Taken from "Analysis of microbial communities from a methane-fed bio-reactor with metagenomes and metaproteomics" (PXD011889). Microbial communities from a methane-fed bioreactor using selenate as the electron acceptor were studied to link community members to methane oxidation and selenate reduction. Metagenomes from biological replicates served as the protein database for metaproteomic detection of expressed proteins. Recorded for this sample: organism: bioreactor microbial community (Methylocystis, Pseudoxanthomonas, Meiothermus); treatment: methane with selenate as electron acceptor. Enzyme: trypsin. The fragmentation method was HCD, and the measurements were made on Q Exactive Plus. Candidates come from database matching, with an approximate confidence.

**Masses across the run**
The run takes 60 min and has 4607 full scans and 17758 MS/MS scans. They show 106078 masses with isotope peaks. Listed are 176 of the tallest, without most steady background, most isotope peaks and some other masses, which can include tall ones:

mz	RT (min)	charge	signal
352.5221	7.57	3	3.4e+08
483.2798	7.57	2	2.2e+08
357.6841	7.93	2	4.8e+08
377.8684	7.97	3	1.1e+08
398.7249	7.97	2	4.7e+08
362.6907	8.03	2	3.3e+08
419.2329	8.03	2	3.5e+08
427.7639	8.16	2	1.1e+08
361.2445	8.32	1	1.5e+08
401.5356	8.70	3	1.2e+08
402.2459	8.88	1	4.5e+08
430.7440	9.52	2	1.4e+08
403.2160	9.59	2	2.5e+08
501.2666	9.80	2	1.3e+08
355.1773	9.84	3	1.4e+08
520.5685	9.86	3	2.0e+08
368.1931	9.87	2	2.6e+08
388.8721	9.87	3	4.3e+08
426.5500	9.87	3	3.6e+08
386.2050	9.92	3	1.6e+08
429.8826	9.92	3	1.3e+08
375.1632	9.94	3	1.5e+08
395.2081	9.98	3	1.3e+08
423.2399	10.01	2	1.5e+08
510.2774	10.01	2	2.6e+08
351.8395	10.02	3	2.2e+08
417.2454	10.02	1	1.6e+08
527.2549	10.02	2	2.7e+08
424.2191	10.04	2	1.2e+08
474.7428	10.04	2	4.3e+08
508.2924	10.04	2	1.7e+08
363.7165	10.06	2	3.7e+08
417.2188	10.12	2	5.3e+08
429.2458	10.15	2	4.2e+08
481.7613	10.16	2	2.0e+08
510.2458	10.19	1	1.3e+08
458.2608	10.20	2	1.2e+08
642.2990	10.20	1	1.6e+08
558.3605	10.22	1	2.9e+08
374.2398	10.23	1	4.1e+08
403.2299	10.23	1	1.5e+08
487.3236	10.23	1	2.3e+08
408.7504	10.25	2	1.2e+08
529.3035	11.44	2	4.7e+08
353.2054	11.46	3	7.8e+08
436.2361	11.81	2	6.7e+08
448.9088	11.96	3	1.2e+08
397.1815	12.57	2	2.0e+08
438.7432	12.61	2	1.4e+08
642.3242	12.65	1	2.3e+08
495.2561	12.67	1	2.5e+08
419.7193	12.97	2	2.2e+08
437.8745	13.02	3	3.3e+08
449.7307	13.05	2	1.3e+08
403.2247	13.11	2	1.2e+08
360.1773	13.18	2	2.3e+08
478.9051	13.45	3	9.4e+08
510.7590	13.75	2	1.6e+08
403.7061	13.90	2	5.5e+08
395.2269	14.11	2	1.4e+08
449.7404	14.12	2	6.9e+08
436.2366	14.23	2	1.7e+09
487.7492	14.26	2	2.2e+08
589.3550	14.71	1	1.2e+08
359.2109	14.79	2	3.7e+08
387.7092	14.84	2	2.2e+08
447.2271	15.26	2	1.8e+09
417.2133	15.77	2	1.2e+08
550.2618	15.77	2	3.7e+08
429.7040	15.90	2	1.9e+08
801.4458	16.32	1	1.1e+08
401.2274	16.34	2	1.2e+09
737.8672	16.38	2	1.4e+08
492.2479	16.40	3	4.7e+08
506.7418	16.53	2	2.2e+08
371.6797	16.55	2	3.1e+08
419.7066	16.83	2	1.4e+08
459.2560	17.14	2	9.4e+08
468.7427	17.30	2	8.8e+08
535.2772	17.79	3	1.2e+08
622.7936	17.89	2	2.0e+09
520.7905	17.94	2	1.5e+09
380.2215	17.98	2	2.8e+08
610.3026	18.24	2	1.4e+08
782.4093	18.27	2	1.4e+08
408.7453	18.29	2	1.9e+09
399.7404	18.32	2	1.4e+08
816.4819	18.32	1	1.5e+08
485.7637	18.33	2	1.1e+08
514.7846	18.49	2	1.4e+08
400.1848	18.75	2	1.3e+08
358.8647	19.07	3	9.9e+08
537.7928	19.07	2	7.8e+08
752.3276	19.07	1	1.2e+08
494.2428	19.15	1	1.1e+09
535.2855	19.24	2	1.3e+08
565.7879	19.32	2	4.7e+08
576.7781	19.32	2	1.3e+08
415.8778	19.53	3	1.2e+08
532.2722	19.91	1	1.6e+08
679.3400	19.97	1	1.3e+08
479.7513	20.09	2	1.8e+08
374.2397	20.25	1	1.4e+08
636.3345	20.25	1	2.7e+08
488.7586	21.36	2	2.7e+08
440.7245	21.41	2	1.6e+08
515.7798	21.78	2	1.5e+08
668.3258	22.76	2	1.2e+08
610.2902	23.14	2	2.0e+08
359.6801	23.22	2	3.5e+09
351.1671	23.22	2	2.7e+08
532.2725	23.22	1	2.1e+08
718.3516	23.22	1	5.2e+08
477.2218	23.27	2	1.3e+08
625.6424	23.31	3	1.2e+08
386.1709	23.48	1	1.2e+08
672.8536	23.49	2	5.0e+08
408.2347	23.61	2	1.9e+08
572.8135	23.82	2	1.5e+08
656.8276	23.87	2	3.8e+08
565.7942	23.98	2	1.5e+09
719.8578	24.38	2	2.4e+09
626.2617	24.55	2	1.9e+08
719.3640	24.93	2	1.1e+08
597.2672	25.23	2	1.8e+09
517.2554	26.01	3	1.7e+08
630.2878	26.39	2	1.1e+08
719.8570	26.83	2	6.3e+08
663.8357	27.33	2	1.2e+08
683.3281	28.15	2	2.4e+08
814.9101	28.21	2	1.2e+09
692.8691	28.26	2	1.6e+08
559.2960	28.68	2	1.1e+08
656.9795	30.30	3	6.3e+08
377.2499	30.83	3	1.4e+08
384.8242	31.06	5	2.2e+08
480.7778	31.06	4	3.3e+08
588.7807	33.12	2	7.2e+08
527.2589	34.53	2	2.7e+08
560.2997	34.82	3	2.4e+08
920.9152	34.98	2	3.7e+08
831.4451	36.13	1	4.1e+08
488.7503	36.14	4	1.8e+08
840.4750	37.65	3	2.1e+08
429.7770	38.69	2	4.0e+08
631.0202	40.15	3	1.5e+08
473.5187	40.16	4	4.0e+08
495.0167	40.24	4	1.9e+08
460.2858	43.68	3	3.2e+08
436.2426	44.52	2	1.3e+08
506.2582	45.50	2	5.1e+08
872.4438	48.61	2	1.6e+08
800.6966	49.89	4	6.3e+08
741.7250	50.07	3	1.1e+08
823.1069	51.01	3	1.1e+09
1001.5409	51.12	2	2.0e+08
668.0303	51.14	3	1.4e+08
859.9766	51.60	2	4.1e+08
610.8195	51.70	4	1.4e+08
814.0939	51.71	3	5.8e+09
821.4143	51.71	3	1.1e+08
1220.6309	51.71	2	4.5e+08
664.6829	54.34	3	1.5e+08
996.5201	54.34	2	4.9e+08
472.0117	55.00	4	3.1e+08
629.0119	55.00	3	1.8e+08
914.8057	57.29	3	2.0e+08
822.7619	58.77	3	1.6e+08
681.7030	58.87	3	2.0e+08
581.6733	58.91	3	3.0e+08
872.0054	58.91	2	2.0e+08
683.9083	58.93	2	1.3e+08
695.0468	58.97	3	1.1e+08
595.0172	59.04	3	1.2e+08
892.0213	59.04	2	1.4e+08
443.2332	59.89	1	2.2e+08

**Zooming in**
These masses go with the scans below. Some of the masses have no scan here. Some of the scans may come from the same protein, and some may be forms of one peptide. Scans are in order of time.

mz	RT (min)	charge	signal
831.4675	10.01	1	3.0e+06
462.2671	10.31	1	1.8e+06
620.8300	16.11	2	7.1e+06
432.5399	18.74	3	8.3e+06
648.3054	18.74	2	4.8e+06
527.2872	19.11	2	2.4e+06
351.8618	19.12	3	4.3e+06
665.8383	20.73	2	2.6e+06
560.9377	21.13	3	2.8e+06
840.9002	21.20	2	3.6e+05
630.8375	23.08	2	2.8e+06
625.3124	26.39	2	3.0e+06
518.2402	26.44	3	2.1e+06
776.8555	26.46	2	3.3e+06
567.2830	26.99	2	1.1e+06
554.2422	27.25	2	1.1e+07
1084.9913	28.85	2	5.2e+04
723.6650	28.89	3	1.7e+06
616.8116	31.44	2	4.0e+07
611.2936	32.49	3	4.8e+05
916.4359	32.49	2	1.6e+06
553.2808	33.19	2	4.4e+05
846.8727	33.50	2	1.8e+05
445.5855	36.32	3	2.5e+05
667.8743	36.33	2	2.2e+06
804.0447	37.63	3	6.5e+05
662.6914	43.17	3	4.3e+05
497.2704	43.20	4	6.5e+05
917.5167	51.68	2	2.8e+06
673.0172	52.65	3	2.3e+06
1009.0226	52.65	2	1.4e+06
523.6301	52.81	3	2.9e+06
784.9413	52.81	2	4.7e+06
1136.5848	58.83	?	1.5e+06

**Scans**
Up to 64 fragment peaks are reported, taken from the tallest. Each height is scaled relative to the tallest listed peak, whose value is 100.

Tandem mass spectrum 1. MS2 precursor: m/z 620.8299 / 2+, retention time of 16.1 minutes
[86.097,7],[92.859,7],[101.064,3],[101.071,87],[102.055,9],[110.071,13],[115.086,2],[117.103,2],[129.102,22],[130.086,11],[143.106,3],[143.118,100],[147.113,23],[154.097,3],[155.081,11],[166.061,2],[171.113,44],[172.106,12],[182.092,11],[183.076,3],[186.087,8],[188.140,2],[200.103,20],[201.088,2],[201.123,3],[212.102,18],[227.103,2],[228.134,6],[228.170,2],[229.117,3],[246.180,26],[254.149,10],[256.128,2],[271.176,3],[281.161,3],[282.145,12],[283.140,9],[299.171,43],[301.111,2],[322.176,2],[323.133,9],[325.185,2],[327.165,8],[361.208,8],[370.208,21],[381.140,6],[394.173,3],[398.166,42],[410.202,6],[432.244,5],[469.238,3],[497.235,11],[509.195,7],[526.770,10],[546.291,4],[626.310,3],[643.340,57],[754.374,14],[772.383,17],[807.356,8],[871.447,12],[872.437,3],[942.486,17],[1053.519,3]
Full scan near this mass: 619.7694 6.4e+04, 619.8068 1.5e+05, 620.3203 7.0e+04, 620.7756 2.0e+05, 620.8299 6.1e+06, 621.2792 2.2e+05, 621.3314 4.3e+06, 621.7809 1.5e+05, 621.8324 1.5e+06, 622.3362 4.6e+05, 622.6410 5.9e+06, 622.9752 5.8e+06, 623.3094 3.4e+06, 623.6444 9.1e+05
Ranked matches:
1. AVQAVEPNADVK: near certain, 99%
Protein: Heavy metal translocating P-type ATPase (F7D13_05000, A0ABX6EG93, Methylocystis rosea)
What each peak is:
147.113  y1
246.180  y2
361.208  y3
432.244  y4
546.291  y5
643.340  y6
322.176  y6^2
772.383  y7
871.447  y8
942.486  y9
171.113  b2
299.171  b3
370.208  b4
129.102  y1-H2O
130.086  y1-NH3
228.170  y2-H2O
626.310  y6-NH3
754.374  y7-H2O
1053.519  y10-NH3
526.770  y10-H2O^2
281.161  b3-H2O
282.145  b3-NH3
143.118  a2
271.176  a3
172.106  int(QA-CO)
186.087  int(NA)
200.103  int(QA)
201.123  int(VE-CO)
212.102  int(PN)
227.103  int(EP)
228.134  int(VQ)
229.117  int(VE)
283.140  int(PNA)
301.111  int(NAD)
398.166  int(PNAD)
497.235  int(PNADV)
101.071  Imm-Q
102.055  Imm-E

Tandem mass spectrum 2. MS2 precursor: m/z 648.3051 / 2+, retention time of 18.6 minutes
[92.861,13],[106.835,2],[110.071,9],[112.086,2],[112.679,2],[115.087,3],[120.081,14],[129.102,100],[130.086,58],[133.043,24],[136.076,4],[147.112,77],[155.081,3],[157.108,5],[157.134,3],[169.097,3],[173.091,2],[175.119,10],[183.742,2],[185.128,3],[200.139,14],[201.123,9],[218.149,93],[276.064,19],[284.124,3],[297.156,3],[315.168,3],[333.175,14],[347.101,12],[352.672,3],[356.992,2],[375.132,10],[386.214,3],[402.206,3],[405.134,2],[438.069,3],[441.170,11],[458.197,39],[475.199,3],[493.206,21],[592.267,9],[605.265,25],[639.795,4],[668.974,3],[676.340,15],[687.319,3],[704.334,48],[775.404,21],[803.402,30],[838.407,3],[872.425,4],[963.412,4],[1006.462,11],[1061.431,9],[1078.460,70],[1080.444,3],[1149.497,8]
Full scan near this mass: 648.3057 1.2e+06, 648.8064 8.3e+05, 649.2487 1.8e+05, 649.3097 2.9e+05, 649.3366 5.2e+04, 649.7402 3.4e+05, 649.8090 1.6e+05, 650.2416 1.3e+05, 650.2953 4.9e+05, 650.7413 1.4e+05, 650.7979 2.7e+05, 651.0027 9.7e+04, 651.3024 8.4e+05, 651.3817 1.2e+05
Ranked matches:
1. RGEDFVVC(cam)DAK: near certain, 99%
Protein: Polyhydroxyalkanoate synthesis repressor PhaR (LMG27198_11210, A0A9W6GSC4, Methylocystis echinoides)
What each peak is:
147.112  y1
218.149  y2
333.175  y3
493.206  y4
838.407  y7
458.197  b4
605.265  b5
704.334  b6
352.672  b6^2
803.402  b7
402.206  b7^2
1078.460  b9
1149.497  b10
129.102  y1-H2O
130.086  y1-NH3
200.139  y2-H2O
201.123  y2-NH3
315.168  y3-H2O
475.199  y4-H2O
441.170  b4-NH3
1061.431  b9-NH3
676.340  a6
775.404  a7
639.795  parent-NH3^2
276.064  int(C(cam)D)
347.101  int(C(cam)DA)
375.132  int(VC(cam)D)
112.086  Imm-R-NH3
120.081  Imm-F
133.043  Imm-C(cam)

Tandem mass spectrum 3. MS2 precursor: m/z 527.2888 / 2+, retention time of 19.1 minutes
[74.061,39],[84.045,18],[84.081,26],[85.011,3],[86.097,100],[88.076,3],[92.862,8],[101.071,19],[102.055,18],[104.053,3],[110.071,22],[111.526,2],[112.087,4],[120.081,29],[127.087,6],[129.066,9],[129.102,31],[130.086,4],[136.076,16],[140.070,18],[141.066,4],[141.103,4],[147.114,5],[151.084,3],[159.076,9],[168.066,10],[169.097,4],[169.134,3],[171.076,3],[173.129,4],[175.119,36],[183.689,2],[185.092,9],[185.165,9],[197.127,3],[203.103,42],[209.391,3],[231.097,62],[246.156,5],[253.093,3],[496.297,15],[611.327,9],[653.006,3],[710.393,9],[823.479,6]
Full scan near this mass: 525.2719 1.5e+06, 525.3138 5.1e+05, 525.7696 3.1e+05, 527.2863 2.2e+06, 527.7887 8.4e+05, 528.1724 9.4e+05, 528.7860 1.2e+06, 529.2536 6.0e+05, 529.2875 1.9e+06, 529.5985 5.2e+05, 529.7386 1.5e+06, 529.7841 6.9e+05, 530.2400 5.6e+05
Ranked matches:
1. TEIVDIHAR: near certain, 99%
Protein: Enolase (eno, A0A3G8M187, Methylocystis rosea)
What each peak is:
175.119  y1
246.156  y2
496.297  y4
611.327  y5
710.393  y6
823.479  y7
231.097  b2
74.061  a1
203.103  a2
84.045  Imm-E-H2O
86.097  Imm-L/I
102.055  Imm-E
110.071  Imm-H
112.087  Imm-R-NH3

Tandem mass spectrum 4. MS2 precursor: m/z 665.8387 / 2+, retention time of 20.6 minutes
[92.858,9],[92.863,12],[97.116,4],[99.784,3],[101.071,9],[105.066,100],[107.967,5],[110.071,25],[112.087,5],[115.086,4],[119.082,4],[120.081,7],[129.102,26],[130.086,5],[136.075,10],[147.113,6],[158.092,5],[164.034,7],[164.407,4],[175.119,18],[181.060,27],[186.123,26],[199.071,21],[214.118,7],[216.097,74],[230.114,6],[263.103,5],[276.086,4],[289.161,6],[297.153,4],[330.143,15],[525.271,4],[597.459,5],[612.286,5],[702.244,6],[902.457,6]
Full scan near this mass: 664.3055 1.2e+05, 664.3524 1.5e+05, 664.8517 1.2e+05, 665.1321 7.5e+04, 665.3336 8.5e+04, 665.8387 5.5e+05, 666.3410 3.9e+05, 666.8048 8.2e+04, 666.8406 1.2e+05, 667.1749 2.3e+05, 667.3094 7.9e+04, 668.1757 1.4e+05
Ranked matches: unknown

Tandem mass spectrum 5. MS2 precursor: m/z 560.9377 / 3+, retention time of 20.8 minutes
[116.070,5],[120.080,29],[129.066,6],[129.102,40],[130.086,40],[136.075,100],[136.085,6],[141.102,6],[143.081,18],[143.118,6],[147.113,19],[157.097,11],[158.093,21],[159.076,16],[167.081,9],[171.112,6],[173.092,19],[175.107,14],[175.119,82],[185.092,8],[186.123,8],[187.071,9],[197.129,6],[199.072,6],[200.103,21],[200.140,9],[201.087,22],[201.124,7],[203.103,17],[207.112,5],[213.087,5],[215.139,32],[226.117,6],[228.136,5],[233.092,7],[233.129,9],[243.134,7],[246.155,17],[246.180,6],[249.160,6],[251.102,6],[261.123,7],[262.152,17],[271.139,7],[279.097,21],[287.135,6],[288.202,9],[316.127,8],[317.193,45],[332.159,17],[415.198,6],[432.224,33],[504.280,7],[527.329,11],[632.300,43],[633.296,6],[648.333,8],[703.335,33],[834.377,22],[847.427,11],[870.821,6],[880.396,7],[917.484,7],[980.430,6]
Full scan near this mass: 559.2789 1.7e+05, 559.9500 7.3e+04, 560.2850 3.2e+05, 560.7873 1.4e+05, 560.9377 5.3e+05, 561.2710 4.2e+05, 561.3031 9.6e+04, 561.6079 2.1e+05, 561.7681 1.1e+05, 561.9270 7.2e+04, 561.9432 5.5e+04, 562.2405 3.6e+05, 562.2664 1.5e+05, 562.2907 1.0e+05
Ranked matches:
1. KSTPYAAQMAAEDAAR: near certain, 99%
Protein: Small ribosomal subunit protein uS11 (rpsK, A0A9W6LTI4, Methylocystis echinoides)
What each peak is:
175.119  y1
246.155  y2
317.193  y3
432.224  y4
632.300  y6
703.335  y7
834.377  y8
648.333  b6
847.427  b8
158.093  y1-NH3
415.198  y4-NH3
143.081  int(AA)
159.076  int(DA-CO)
173.092  int(AE-CO)
187.071  int(DA)
200.103  int(AQ)
201.087  int(AE)
233.129  int(PY-CO)
261.123  int(PY)
271.139  int(AAQ)
332.159  int(PYA)
136.075  Imm-Y

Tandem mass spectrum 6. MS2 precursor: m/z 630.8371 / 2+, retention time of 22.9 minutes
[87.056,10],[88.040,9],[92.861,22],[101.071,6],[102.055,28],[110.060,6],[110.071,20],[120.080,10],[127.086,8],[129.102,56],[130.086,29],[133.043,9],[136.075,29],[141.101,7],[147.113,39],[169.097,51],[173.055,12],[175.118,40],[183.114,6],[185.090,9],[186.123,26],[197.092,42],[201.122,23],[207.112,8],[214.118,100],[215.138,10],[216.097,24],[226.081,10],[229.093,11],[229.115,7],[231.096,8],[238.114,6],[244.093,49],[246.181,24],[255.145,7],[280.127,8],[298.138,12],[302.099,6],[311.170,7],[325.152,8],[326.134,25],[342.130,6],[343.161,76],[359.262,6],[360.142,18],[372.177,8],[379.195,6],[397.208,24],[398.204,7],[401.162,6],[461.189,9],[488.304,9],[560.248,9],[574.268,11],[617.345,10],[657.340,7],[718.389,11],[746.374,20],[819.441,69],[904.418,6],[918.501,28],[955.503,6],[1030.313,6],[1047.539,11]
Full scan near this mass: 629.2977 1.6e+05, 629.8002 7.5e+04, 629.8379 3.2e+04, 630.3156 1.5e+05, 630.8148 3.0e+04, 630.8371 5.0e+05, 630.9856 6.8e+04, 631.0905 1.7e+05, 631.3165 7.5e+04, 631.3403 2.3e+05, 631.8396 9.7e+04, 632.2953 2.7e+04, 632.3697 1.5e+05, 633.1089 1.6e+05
Ranked matches: no reliable match

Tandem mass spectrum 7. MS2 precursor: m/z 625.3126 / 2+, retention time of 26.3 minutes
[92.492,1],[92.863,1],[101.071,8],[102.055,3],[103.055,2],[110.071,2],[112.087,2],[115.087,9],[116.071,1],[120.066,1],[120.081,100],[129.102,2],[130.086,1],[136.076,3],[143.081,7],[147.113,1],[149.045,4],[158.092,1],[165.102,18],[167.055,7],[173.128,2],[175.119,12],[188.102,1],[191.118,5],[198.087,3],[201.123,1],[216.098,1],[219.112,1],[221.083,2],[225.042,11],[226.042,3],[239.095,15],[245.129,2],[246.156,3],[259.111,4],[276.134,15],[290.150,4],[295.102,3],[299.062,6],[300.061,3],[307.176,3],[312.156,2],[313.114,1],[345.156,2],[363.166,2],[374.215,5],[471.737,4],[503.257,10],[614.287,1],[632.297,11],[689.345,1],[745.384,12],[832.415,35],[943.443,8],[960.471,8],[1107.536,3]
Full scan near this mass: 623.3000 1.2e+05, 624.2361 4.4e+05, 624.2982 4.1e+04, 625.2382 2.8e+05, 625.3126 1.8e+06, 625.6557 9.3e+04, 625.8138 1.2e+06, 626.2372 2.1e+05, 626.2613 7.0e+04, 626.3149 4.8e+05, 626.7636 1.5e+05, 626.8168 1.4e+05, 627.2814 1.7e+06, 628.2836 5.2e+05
Ranked matches:
1. AAFQSLEEQAR: near certain, 99%
Protein: a variant or close relative of Polyhydroxyalkanoate synthesis repressor PhaR (LMG27198_11210, A0A9W6GSC4, Methylocystis echinoides)
What each peak is:
175.119  y1
246.156  y2
374.215  y3
503.257  y4
632.297  y5
745.384  y6
832.415  y7
960.471  y8
1107.536  y9
143.081  b2
290.150  b3
158.092  y1-NH3
614.287  y5-H2O
943.443  y8-NH3
471.737  y8-H2O^2
115.087  a2
173.128  int(SL-CO)
188.102  int(QS-CO)
191.118  int(AF-CO)
198.087  int(QS-H2O)
201.123  int(SL)
216.098  int(QS)
219.112  int(AF)
276.134  int(FQ)
345.156  int(FQS-H2O)
363.166  int(FQS)
101.071  Imm-Q
102.055  Imm-E
112.087  Imm-R-NH3
120.081  Imm-F

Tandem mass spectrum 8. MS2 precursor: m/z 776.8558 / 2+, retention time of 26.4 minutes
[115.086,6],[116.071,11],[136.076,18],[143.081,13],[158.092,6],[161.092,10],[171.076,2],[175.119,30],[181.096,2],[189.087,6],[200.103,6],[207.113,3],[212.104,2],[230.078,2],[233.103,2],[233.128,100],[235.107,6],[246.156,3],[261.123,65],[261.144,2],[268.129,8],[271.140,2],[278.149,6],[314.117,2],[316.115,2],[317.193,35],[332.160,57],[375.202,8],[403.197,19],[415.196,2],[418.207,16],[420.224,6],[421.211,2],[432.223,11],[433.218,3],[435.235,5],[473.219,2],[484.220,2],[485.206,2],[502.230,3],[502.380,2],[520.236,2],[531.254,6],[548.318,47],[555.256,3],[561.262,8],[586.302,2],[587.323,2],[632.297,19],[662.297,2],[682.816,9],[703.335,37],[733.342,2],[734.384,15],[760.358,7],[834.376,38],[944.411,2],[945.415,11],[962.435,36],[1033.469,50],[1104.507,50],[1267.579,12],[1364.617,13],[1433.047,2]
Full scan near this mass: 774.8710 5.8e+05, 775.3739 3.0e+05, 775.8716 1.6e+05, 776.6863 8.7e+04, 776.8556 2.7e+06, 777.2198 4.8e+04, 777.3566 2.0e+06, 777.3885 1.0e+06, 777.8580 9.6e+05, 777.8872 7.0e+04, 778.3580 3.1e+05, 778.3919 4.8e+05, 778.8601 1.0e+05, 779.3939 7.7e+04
Relative to scan 5, the neutral mass is about 128.09 Da lighter. The peaks in common include that scan's y1, y2, y3, y4, y6, y7 and y8. Shifted by that mass: scan 5's b6 to 520.236 (b5 here).
Ranked matches:
1. STPYAAQMAAEDAAR: near certain, 99%
Protein: Small ribosomal subunit protein uS11 (rpsK, A0A9W6LTI4, Methylocystis echinoides)
What each peak is:
175.119  y1
246.156  y2
317.193  y3
432.223  y4
561.262  y5
632.297  y6
703.335  y7
834.376  y8
962.435  y9
1033.469  y10
1104.507  y11
1267.579  y12
1364.617  y13
682.816  y13^2
733.342  y14^2
189.087  b2
520.236  b5
158.092  y1-NH3
415.196  y4-NH3
945.415  y9-NH3
171.076  b2-H2O
268.129  b3-H2O
502.230  b5-H2O
161.092  a2
115.086  int(AA-CO)
143.081  int(AA)
200.103  int(AQ)
207.113  int(YA-CO)
233.128  int(PY-CO)
235.107  int(YA)
261.123  int(PY)
271.140  int(AAQ)
316.115  int(AED)
332.160  int(PYA)
403.197  int(PYAA)
531.254  int(PYAAQ)
662.297  int(PYAAQM)
136.076  Imm-Y

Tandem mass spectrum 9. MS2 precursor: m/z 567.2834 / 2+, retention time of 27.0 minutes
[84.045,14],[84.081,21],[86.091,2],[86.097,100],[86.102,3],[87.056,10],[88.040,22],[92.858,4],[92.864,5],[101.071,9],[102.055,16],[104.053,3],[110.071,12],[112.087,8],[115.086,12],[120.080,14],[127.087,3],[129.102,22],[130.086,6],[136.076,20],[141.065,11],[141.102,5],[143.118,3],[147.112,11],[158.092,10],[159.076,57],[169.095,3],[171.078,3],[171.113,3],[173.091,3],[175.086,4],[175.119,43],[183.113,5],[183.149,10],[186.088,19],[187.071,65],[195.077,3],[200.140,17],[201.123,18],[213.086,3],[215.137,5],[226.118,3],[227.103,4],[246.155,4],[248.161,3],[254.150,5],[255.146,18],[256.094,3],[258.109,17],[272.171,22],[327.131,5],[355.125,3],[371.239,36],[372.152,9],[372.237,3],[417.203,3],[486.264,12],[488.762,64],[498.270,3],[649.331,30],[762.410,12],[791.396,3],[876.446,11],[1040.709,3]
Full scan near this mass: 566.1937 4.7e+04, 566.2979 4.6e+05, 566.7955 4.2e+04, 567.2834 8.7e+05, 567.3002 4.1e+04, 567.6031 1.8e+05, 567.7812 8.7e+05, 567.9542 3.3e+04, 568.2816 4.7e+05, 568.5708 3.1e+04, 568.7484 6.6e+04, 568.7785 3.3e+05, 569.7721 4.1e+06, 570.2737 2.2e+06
Ranked matches:
1. DAANIYDVPR: near certain, 99%
Protein: CTP synthase (pyrG, A0ABX6EKM1, Methylocystis rosea)
What each peak is:
175.119  y1
272.171  y2
371.239  y3
486.264  y4
649.331  y5
762.410  y6
876.446  y7
187.071  b2
258.109  b3
372.152  b4
158.092  y1-NH3
255.146  y2-NH3
355.125  b4-NH3
88.040  a1
159.076  a2
186.088  int(AN)
86.097  Imm-L/I
87.056  Imm-N
112.087  Imm-R-NH3
136.076  Imm-Y

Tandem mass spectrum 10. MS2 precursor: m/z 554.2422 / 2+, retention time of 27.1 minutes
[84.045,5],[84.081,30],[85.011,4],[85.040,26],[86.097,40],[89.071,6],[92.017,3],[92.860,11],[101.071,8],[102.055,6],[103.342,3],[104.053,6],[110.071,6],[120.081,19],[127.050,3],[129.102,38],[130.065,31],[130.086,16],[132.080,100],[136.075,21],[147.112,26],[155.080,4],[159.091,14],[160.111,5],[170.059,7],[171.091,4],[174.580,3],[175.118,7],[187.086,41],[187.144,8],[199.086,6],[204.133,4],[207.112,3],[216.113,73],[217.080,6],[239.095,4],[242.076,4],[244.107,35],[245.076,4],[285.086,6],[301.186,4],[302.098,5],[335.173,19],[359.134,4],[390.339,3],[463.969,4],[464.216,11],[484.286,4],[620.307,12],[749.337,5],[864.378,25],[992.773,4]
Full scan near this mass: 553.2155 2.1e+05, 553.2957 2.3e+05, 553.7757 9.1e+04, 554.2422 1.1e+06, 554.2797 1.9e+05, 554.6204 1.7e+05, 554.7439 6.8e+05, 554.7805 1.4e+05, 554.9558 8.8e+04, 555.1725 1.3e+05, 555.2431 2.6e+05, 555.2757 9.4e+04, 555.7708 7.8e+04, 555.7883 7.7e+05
Ranked matches:
1. GWDEGVEGMK: near certain, 99%
Protein: Peptidyl-prolyl cis-trans isomerase (F7D13_08795, A0ABX6EHS9, Methylocystis rosea)
What each peak is:
147.112  y1
335.173  y3
464.216  y4
620.307  y6
864.378  y8
244.107  b2
359.134  b3
129.102  y1-H2O
130.086  y1-NH3
216.113  a2
302.098  int(DEG)
84.045  Imm-E-H2O
84.081  Imm-K-NH3
102.055  Imm-E
104.053  Imm-M
159.091  Imm-W

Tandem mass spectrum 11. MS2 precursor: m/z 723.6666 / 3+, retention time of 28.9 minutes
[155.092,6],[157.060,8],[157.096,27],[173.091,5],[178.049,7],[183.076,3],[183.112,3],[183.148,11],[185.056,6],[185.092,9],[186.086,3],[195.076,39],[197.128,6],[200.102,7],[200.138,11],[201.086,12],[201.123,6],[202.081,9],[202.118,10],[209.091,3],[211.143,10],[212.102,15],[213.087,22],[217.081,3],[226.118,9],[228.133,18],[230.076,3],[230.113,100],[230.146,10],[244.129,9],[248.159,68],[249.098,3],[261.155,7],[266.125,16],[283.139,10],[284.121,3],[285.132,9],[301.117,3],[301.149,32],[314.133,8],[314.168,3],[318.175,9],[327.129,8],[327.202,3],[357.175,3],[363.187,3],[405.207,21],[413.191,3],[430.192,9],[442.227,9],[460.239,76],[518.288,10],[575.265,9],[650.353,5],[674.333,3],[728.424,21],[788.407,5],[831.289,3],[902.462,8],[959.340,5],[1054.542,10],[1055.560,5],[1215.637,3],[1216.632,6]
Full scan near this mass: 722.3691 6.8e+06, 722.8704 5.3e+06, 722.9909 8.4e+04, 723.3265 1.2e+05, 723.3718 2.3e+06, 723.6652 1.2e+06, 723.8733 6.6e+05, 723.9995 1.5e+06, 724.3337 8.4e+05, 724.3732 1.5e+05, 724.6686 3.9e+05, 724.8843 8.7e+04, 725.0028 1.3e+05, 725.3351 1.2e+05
Ranked matches:
1. GVSNDDDFHQPNDPLLSGNK: very likely, 90%
Protein: Protease (EHO51_00630, A0A3G8M367, Methylocystis rosea)
What each peak is:
261.155  y2
318.175  y3
405.207  y4
518.288  y5
728.424  y7
1054.542  y10
157.096  b2
244.129  b3
301.149  y3-NH3
226.118  b3-H2O

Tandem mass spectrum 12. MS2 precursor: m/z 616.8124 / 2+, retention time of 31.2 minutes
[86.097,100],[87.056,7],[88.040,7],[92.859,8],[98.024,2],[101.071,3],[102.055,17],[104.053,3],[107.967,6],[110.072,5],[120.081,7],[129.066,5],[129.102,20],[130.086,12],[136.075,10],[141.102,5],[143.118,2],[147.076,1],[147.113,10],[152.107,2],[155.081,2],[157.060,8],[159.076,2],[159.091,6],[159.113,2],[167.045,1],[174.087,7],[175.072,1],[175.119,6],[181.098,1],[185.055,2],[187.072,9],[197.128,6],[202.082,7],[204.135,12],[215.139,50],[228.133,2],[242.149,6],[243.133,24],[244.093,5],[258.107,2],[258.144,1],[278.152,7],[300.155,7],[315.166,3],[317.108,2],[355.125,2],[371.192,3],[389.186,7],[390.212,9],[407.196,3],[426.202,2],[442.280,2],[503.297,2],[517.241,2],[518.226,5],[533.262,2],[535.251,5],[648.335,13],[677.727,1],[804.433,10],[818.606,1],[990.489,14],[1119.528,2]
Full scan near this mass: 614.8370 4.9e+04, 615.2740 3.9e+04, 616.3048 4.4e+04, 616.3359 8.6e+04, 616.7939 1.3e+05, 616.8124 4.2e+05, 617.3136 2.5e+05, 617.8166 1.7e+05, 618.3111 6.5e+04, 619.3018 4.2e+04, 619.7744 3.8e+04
Ranked matches:
1. LEGEGVLQEMK: near certain, 99%
Protein: CsbD family protein (F7D13_11690, A0ABX6EIM2, Methylocystis rosea)
What each peak is:
147.113  y1
278.152  y2
407.196  y3
535.251  y4
648.335  y5
804.433  y7
990.489  y9
1119.528  y10
243.133  b2
300.155  b3
129.102  y1-H2O
130.086  y1-NH3
389.186  y3-H2O
517.241  y4-H2O
518.226  y4-NH3
215.139  a2
159.076  int(EG-CO)
187.072  int(EG)
242.149  int(LQ)
244.093  int(GEG)
258.107  int(QE)
371.192  int(LQE)
86.097  Imm-L/I
101.071  Imm-Q
102.055  Imm-E
104.053  Imm-M

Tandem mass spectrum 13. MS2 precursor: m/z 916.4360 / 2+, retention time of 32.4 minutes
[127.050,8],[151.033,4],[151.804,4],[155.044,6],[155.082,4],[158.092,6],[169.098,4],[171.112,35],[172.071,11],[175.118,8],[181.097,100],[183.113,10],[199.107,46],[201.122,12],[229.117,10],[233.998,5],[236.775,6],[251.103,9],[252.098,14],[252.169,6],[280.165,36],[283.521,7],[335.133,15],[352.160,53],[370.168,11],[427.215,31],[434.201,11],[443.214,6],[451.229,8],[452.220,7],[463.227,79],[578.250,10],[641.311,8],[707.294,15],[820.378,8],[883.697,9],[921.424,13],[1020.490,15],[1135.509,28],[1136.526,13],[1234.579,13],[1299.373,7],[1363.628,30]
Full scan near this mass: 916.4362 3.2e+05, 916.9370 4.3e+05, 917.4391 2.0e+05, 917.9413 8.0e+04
Ranked matches:
1. GNPTVEVDVTLEDGSSGR: near certain, 99%
Protein: Enolase (eno, A0A3G8M187, Methylocystis rosea)
What each peak is:
175.118  y1
463.227  y5
578.250  y6
707.294  y7
820.378  y8
921.424  y9
1020.490  y10
1135.509  y11
1234.579  y12
1363.628  y13
172.071  b2
370.168  b4
158.092  y1-NH3
155.044  b2-NH3
252.098  b3-NH3
352.160  b4-H2O
451.229  b5-H2O
171.112  int(PT-CO)
181.097  int(PT-H2O)
183.113  int(TV-H2O)
199.107  int(PT)
201.122  int(TV)
229.117  int(VE)
427.215  int(PTVE)
443.214  int(VEVD)
641.311  int(PTVEVD)

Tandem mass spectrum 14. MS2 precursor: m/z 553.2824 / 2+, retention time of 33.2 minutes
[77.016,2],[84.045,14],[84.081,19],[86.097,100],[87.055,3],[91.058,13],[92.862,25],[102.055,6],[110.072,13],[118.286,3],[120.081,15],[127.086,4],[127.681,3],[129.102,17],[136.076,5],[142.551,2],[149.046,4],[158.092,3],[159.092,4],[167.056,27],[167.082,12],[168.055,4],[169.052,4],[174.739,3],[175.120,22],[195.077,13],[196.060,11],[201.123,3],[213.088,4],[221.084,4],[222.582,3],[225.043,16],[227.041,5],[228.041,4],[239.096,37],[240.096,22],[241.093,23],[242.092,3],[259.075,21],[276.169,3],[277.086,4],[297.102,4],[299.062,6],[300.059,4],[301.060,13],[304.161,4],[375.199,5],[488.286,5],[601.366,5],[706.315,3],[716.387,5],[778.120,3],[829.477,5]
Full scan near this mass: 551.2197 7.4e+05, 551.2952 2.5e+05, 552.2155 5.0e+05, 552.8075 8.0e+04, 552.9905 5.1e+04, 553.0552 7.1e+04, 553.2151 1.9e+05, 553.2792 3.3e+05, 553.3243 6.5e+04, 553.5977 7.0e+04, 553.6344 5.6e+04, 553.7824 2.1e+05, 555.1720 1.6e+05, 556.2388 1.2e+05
Ranked matches:
1. EM(ox)LDILAER: near certain, 99%
Protein: Aspartate-semialdehyde dehydrogenase (asd, A0A9W6GV56, Methylocystis echinoides)
What each peak is:
175.120  y1
304.161  y2
375.199  y3
488.286  y4
601.366  y5
716.387  y6
829.477  y7
277.086  b2
158.092  y1-NH3
213.088  b2-CH4SO
259.075  b2-H2O
102.055  a1
84.045  Imm-E-H2O
86.097  Imm-L/I

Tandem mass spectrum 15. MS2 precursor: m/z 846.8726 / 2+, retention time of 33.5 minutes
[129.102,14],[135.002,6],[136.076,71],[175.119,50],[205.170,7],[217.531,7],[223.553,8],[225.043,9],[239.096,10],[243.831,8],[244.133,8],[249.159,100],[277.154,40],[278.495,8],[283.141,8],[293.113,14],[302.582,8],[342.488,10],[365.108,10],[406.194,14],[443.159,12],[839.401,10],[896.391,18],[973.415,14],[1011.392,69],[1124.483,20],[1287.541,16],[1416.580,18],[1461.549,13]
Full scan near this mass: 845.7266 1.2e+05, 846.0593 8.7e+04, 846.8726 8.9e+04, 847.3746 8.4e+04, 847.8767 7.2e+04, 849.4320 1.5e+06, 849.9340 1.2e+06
Ranked matches:
1. YIEYIDEEYNADR: near certain, 99%
Protein: S-adenosylmethionine decarboxylase proenzyme (speD, A0A7G6ULH7, Pseudoxanthomonas mexicana)
What each peak is:
175.119  y1
896.391  y7
1011.392  y8
1124.483  y9
1287.541  y10
1416.580  y11
277.154  b2
406.194  b3
249.159  a2
293.113  int(EY)
136.076  Imm-Y

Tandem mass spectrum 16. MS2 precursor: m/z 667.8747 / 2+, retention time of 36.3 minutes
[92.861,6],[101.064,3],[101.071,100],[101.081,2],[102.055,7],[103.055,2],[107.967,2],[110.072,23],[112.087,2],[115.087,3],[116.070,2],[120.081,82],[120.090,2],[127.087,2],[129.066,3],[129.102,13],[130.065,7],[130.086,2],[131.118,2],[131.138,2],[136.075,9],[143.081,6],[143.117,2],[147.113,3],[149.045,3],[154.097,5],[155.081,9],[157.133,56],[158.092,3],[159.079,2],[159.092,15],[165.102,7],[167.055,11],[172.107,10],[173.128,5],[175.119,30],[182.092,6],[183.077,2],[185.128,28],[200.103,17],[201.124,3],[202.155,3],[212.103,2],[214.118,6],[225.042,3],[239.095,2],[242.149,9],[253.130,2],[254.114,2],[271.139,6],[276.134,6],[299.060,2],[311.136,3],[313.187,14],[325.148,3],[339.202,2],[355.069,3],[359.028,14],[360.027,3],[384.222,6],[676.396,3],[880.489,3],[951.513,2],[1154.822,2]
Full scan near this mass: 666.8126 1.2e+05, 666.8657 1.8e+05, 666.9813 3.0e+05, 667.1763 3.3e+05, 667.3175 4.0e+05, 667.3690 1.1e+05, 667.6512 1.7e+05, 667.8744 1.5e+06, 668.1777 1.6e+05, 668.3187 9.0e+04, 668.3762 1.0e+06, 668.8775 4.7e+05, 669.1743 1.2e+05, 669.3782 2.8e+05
Ranked matches:
1. ALQAAGFTVTSIR: very likely, 95%
Protein: Small ribosomal subunit protein uS11 (rpsK, A0A9W6LTI4, Methylocystis echinoides)
What each peak is:
175.119  y1
676.396  y6
880.489  y8
951.513  y9
185.128  b2
313.187  b3
384.222  b4
158.092  y1-NH3
157.133  a2
200.103  int(AAG)
271.139  int(QAA)
276.134  int(AGF)
101.071  Imm-Q
112.087  Imm-R-NH3
120.081  Imm-F

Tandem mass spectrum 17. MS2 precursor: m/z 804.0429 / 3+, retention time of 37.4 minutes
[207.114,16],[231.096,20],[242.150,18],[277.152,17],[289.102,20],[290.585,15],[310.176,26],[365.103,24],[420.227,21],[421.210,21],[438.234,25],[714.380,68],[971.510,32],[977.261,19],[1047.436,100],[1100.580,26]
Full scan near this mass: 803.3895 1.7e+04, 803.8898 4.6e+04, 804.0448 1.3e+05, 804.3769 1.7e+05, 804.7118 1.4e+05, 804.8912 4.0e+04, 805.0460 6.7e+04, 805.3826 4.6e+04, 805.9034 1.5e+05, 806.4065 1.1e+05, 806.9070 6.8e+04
Ranked matches:
1. KGPYDAQDGDFSSAGSIYLQYK: toss-up, 60%
Protein: a variant or close relative of TonB-dependent receptor (EHO51_01055, A0A3G8M1A0, Methylocystis rosea), if the peptide is right
What each peak is:
310.176  y2
438.234  y3
714.380  y5
971.510  y8
1047.436  b10
420.227  y3-H2O
421.210  y3-NH3
242.150  int(LQ)
277.152  int(IY)

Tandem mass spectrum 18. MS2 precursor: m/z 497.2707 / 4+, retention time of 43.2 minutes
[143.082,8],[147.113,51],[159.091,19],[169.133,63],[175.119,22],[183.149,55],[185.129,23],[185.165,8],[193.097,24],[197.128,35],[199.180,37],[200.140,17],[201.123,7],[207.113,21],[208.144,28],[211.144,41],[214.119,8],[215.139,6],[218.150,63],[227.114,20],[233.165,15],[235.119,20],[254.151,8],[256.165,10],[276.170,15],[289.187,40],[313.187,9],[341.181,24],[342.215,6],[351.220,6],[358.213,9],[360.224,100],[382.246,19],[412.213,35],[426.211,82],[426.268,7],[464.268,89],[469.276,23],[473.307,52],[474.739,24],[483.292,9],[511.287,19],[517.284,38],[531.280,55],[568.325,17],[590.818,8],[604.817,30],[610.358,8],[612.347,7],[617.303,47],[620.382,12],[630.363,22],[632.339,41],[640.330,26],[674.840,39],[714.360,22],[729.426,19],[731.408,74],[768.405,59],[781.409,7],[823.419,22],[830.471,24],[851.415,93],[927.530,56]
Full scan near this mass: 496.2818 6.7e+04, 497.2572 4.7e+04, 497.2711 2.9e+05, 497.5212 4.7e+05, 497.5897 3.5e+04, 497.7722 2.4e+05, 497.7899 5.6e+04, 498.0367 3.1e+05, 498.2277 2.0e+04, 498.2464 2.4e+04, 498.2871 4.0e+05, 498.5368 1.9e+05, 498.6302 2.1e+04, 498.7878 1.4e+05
Ranked matches:
1. SRPFEPHPLFASFIAAAK: near certain, 99%
Protein: CTP synthase (pyrG, A0ABX6EKM1, Methylocystis rosea)
What each peak is:
147.113  y1
218.150  y2
289.187  y3
360.224  y4
473.307  y5
620.382  y6
568.325  y11^2
617.303  b5
714.360  b6
851.415  b7
426.211  b7^2
474.739  b8^2
531.280  b9^2
604.817  b10^2
640.330  b11^2
200.140  y2-H2O
201.123  y2-NH3
342.215  y4-H2O
511.287  y10-NH3^2
227.114  b2-NH3
674.840  b12-H2O^2
823.419  a7
143.082  int(AA)
183.149  int(PL-CO)
185.129  int(IA)
211.144  int(PL)
214.119  int(AAA)
235.119  int(PH)
256.165  int(IAA)
358.213  int(PLF)

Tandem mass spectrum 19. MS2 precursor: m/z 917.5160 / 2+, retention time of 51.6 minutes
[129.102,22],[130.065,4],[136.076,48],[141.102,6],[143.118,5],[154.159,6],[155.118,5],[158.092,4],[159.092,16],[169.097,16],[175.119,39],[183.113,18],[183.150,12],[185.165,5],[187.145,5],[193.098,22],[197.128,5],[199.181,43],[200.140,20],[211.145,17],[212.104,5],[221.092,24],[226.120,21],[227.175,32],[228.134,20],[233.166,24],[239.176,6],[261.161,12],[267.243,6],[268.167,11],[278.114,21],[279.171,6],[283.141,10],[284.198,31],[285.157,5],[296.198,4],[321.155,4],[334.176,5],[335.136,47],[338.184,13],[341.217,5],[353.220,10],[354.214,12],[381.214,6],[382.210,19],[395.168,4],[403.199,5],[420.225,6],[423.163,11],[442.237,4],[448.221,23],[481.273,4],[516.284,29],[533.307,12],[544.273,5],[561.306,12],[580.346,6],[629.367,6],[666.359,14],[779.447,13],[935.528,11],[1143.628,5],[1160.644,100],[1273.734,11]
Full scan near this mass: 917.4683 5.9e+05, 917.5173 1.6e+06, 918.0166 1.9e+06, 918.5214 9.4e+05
Ranked matches:
1. ILGYNLPQGVISQLYR: near certain, 99%
Protein: Acyl CoA:acetate/3-ketoacid CoA transferase (LMG27198_00720, A0A9W6GQL1, Methylocystis echinoides)
What each peak is:
175.119  y1
338.184  y2
666.359  y5
779.447  y6
935.528  y8
1160.644  y10
1273.734  y11
227.175  b2
284.198  b3
561.306  b5
158.092  y1-NH3
321.155  y2-NH3
1143.628  y10-NH3
544.273  b5-NH3
199.181  a2
533.307  a5
183.150  int(LP-CO)
193.098  int(GY-CO)
200.140  int(NL-CO)
211.145  int(LP)
221.092  int(GY)
226.120  int(PQ)
228.134  int(NL)
278.114  int(YN)
283.141  int(PQG)
285.157  int(QGV)
334.176  int(LGY)
335.136  int(GYN)
382.210  int(PQGV)
448.221  int(LGYN)
136.076  Imm-Y

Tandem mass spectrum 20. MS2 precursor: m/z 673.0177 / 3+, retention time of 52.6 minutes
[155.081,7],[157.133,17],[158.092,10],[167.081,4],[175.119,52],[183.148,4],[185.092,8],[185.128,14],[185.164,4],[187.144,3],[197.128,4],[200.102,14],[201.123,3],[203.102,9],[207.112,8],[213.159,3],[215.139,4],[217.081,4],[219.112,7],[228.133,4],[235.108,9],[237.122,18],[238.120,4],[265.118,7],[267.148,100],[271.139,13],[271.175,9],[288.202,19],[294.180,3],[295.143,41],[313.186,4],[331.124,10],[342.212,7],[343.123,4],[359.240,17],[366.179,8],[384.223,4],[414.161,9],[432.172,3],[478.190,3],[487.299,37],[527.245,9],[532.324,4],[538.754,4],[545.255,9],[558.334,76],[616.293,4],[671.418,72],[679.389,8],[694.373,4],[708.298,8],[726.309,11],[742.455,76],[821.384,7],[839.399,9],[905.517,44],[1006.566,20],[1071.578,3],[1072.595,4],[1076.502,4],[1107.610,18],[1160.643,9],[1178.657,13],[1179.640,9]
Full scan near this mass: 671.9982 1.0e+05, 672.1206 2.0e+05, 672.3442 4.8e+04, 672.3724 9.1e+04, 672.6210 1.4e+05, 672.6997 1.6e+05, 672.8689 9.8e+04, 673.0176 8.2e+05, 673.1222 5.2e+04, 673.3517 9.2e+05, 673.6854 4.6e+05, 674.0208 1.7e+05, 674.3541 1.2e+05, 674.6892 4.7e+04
Ranked matches:
1. FFAGSDTLATTYALAQAIR: near certain, 99%
Protein: Protein FixA (LMG27198_30980, A0A9W6GW05, Methylocystis echinoides)
What each peak is:
175.119  y1
288.202  y2
359.240  y3
487.299  y4
558.334  y5
671.418  y6
742.455  y7
905.517  y8
1006.566  y9
1107.610  y10
1178.657  y11
295.143  b2
366.179  b3
726.309  b7
839.399  b8
158.092  y1-NH3
271.175  y2-NH3
342.212  y3-NH3
1160.643  y11-H2O
708.298  b7-H2O
821.384  b8-H2O
267.148  a2
157.133  int(LA-CO)
185.092  int(TT-H2O)
185.128  int(LA)
187.144  int(TL-CO)
197.128  int(TL-H2O)
200.102  int(AQ)
203.102  int(TT)
207.112  int(YA-CO)
215.139  int(TL)
217.081  int(DT)
219.112  int(FA)
235.108  int(YA)
237.122  int(TY-CO)
265.118  int(TY)
271.139  int(AQA)
313.186  int(LAQ)
331.124  int(AGSD)
384.223  int(ALAQ)

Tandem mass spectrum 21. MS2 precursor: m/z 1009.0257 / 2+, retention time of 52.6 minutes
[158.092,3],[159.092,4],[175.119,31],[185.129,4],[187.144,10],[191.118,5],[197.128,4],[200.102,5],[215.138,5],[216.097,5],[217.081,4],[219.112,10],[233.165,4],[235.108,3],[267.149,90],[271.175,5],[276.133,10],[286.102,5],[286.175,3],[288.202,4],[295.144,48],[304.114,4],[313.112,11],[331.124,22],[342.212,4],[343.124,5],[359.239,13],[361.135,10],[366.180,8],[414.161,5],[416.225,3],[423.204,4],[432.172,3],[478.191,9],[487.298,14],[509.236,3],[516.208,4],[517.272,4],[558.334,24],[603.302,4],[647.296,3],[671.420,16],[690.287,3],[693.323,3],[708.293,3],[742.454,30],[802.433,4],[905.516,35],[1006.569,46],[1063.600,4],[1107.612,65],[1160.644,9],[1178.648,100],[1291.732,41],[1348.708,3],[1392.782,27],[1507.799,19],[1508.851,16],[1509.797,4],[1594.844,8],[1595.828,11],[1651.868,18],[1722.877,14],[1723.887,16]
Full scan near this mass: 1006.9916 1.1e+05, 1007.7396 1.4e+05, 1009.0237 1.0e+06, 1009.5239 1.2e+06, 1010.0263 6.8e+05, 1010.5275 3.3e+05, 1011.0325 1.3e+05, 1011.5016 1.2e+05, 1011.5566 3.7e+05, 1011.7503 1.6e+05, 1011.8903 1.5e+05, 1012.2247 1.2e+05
The same neutral mass as scan 20, in a different charge state and at about the same time. The peaks in common include scan 20's y4, y5, y6, y7, y8, y9, y10 and y11.
Ranked matches:
1. FFAGSDTLATTYALAQAIR: near certain, 99%
Protein: Protein FixA (LMG27198_30980, A0A9W6GW05, Methylocystis echinoides)
What each peak is:
175.119  y1
288.202  y2
359.239  y3
487.298  y4
558.334  y5
671.420  y6
742.454  y7
905.516  y8
1006.569  y9
1107.612  y10
1178.648  y11
1291.732  y12
1392.782  y13
1507.799  y14
1594.844  y15
1651.868  y16
295.144  b2
366.180  b3
423.204  b4
158.092  y1-NH3
271.175  y2-NH3
342.212  y3-NH3
1160.644  y11-H2O
708.293  b7-H2O
267.149  a2
185.129  int(LA)
187.144  int(TL-CO)
191.118  int(FA-CO)
197.128  int(TL-H2O)
200.102  int(AQ)
215.138  int(TL)
216.097  int(AGS)
217.081  int(DT)
219.112  int(FA)
235.108  int(YA)
276.133  int(FAG)
286.102  int(SDT-H2O)
286.175  int(TLA)
304.114  int(SDT)
331.124  int(AGSD)
361.135  int(GSDT)

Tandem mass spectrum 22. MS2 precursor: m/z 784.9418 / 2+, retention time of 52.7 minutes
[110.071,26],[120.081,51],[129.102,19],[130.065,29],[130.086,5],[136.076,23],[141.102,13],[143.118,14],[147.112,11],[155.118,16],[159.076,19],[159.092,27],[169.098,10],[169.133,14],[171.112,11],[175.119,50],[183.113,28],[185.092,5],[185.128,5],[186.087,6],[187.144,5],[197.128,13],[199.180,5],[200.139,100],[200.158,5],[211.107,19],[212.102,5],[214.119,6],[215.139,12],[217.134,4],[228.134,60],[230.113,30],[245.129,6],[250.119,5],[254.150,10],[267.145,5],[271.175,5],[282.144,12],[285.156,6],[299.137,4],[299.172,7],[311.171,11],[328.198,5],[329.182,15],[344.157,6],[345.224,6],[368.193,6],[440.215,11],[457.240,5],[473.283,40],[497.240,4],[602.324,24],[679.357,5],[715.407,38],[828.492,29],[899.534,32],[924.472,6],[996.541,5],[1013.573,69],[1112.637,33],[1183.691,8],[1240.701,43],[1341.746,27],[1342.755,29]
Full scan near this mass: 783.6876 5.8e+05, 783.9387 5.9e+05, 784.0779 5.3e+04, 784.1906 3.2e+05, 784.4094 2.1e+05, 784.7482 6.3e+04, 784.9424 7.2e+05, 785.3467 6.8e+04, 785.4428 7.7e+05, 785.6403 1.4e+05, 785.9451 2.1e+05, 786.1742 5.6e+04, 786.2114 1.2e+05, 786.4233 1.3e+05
Ranked matches:
1. NLTGAVNAIIEGAGLR: near certain, 99%
Protein: Nucleoside diphosphate kinase (ndk, A0A9W6GUA8, Methylocystis echinoides)
What each peak is:
175.119  y1
345.224  y3
473.283  y5
602.324  y6
715.407  y7
828.492  y8
899.534  y9
1013.573  y10
1112.637  y11
1240.701  y13
1341.746  y14
228.134  b2
329.182  b3
457.240  b5
271.175  y2-NH3
328.198  y3-NH3
996.541  y10-NH3
211.107  b2-NH3
311.171  b3-H2O
368.193  b4-H2O
440.215  b5-NH3
200.139  a2
143.118  int(AV-CO)
159.076  int(TG)
171.112  int(AV)
185.128  int(AI)
186.087  int(NA)
187.144  int(LT-CO)
197.128  int(LT-H2O)
212.102  int(TGA-H2O)
214.119  int(VN)
215.139  int(LT)
230.113  int(TGA)
285.156  int(AVN)
299.172  int(NAI)
1342.755  y14+i

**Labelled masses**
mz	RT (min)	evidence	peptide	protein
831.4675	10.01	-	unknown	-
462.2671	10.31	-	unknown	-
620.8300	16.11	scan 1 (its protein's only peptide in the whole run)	AVQAVEPNADVK	Heavy metal translocating P-type ATPase (A0ABX6EG93) (rests on one peptide)
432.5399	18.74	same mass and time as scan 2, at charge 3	RGEDFVVC(cam)DAK	Polyhydroxyalkanoate synthesis repressor PhaR (A0A9W6GSC4)
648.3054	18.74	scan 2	RGEDFVVC(cam)DAK	Polyhydroxyalkanoate synthesis repressor PhaR (A0A9W6GSC4)
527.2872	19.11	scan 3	TEIVDIHAR	eno
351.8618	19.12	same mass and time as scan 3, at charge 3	TEIVDIHAR	eno
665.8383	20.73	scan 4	unknown	-
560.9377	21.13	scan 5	KSTPYAAQMAAEDAAR	rpsK
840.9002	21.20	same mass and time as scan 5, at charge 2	KSTPYAAQMAAEDAAR	rpsK
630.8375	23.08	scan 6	unknown	-
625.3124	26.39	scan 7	AAFQSLEEQAR	a variant or close relative of Polyhydroxyalkanoate synthesis repressor PhaR (A0A9W6GSC4)
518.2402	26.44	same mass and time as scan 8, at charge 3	STPYAAQMAAEDAAR	rpsK
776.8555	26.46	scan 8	STPYAAQMAAEDAAR	rpsK
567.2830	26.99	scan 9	DAANIYDVPR	pyrG
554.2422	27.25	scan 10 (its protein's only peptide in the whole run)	GWDEGVEGMK	Peptidyl-prolyl cis-trans isomerase (A0ABX6EHS9) (rests on one peptide)
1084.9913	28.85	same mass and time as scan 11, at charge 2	GVSNDDDFHQPNDPLLSGNK	Protease (A0A3G8M367)
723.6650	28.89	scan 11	GVSNDDDFHQPNDPLLSGNK	Protease (A0A3G8M367)
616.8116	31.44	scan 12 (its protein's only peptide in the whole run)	LEGEGVLQEMK	CsbD family protein (A0ABX6EIM2) (rests on one peptide)
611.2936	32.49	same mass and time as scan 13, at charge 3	GNPTVEVDVTLEDGSSGR	eno
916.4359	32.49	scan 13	GNPTVEVDVTLEDGSSGR	eno
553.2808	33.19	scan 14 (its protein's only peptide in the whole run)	EM(ox)LDILAER	asd (rests on one peptide)
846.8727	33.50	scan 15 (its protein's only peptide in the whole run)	YIEYIDEEYNADR	speD (rests on one peptide)
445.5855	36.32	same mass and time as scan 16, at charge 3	ALQAAGFTVTSIR	rpsK
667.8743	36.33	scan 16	ALQAAGFTVTSIR	rpsK
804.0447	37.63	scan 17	KGPYDAQDGDFSSAGSIYLQYK (uncertain)	a variant or close relative of TonB-dependent receptor (A0A3G8M1A0), if the peptide is right
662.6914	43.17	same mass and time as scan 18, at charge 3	SRPFEPHPLFASFIAAAK	pyrG
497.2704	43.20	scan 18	SRPFEPHPLFASFIAAAK	pyrG
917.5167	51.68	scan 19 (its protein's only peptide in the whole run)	ILGYNLPQGVISQLYR	Acyl CoA:acetate/3-ketoacid CoA transferase (A0A9W6GQL1) (rests on one peptide)
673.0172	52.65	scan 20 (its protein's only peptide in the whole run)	FFAGSDTLATTYALAQAIR	Protein FixA (A0A9W6GW05) (rests on one peptide)
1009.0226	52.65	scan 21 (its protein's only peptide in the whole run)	FFAGSDTLATTYALAQAIR	Protein FixA (A0A9W6GW05) (rests on one peptide)
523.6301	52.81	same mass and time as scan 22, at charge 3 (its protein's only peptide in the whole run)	NLTGAVNAIIEGAGLR	ndk (rests on one peptide)
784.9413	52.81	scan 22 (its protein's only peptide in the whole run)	NLTGAVNAIIEGAGLR	ndk (rests on one peptide)
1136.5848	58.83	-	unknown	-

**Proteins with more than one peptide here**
- Scans 2 and 7: 2 peptides of Polyhydroxyalkanoate synthesis repressor PhaR (LMG27198_11210, A0A9W6GSC4, Methylocystis echinoides) or of its close relatives.
- Scans 3 and 13: 2 peptides of Enolase (eno, A0A3G8M187, Methylocystis rosea). These scans cover residues 2-10 and 17-34 of its 427 residues.
- Scans 5, 8 and 16: 3 peptides of Small ribosomal subunit protein uS11 (rpsK, A0A9W6LTI4, Methylocystis echinoides). These scans cover residues 57-72 and 99-111 of its 129 residues.
- Scans 9 and 18: 2 peptides of CTP synthase (pyrG, A0ABX6EKM1, Methylocystis rosea). These scans cover residues 239-248 and 519-536 of its 542 residues.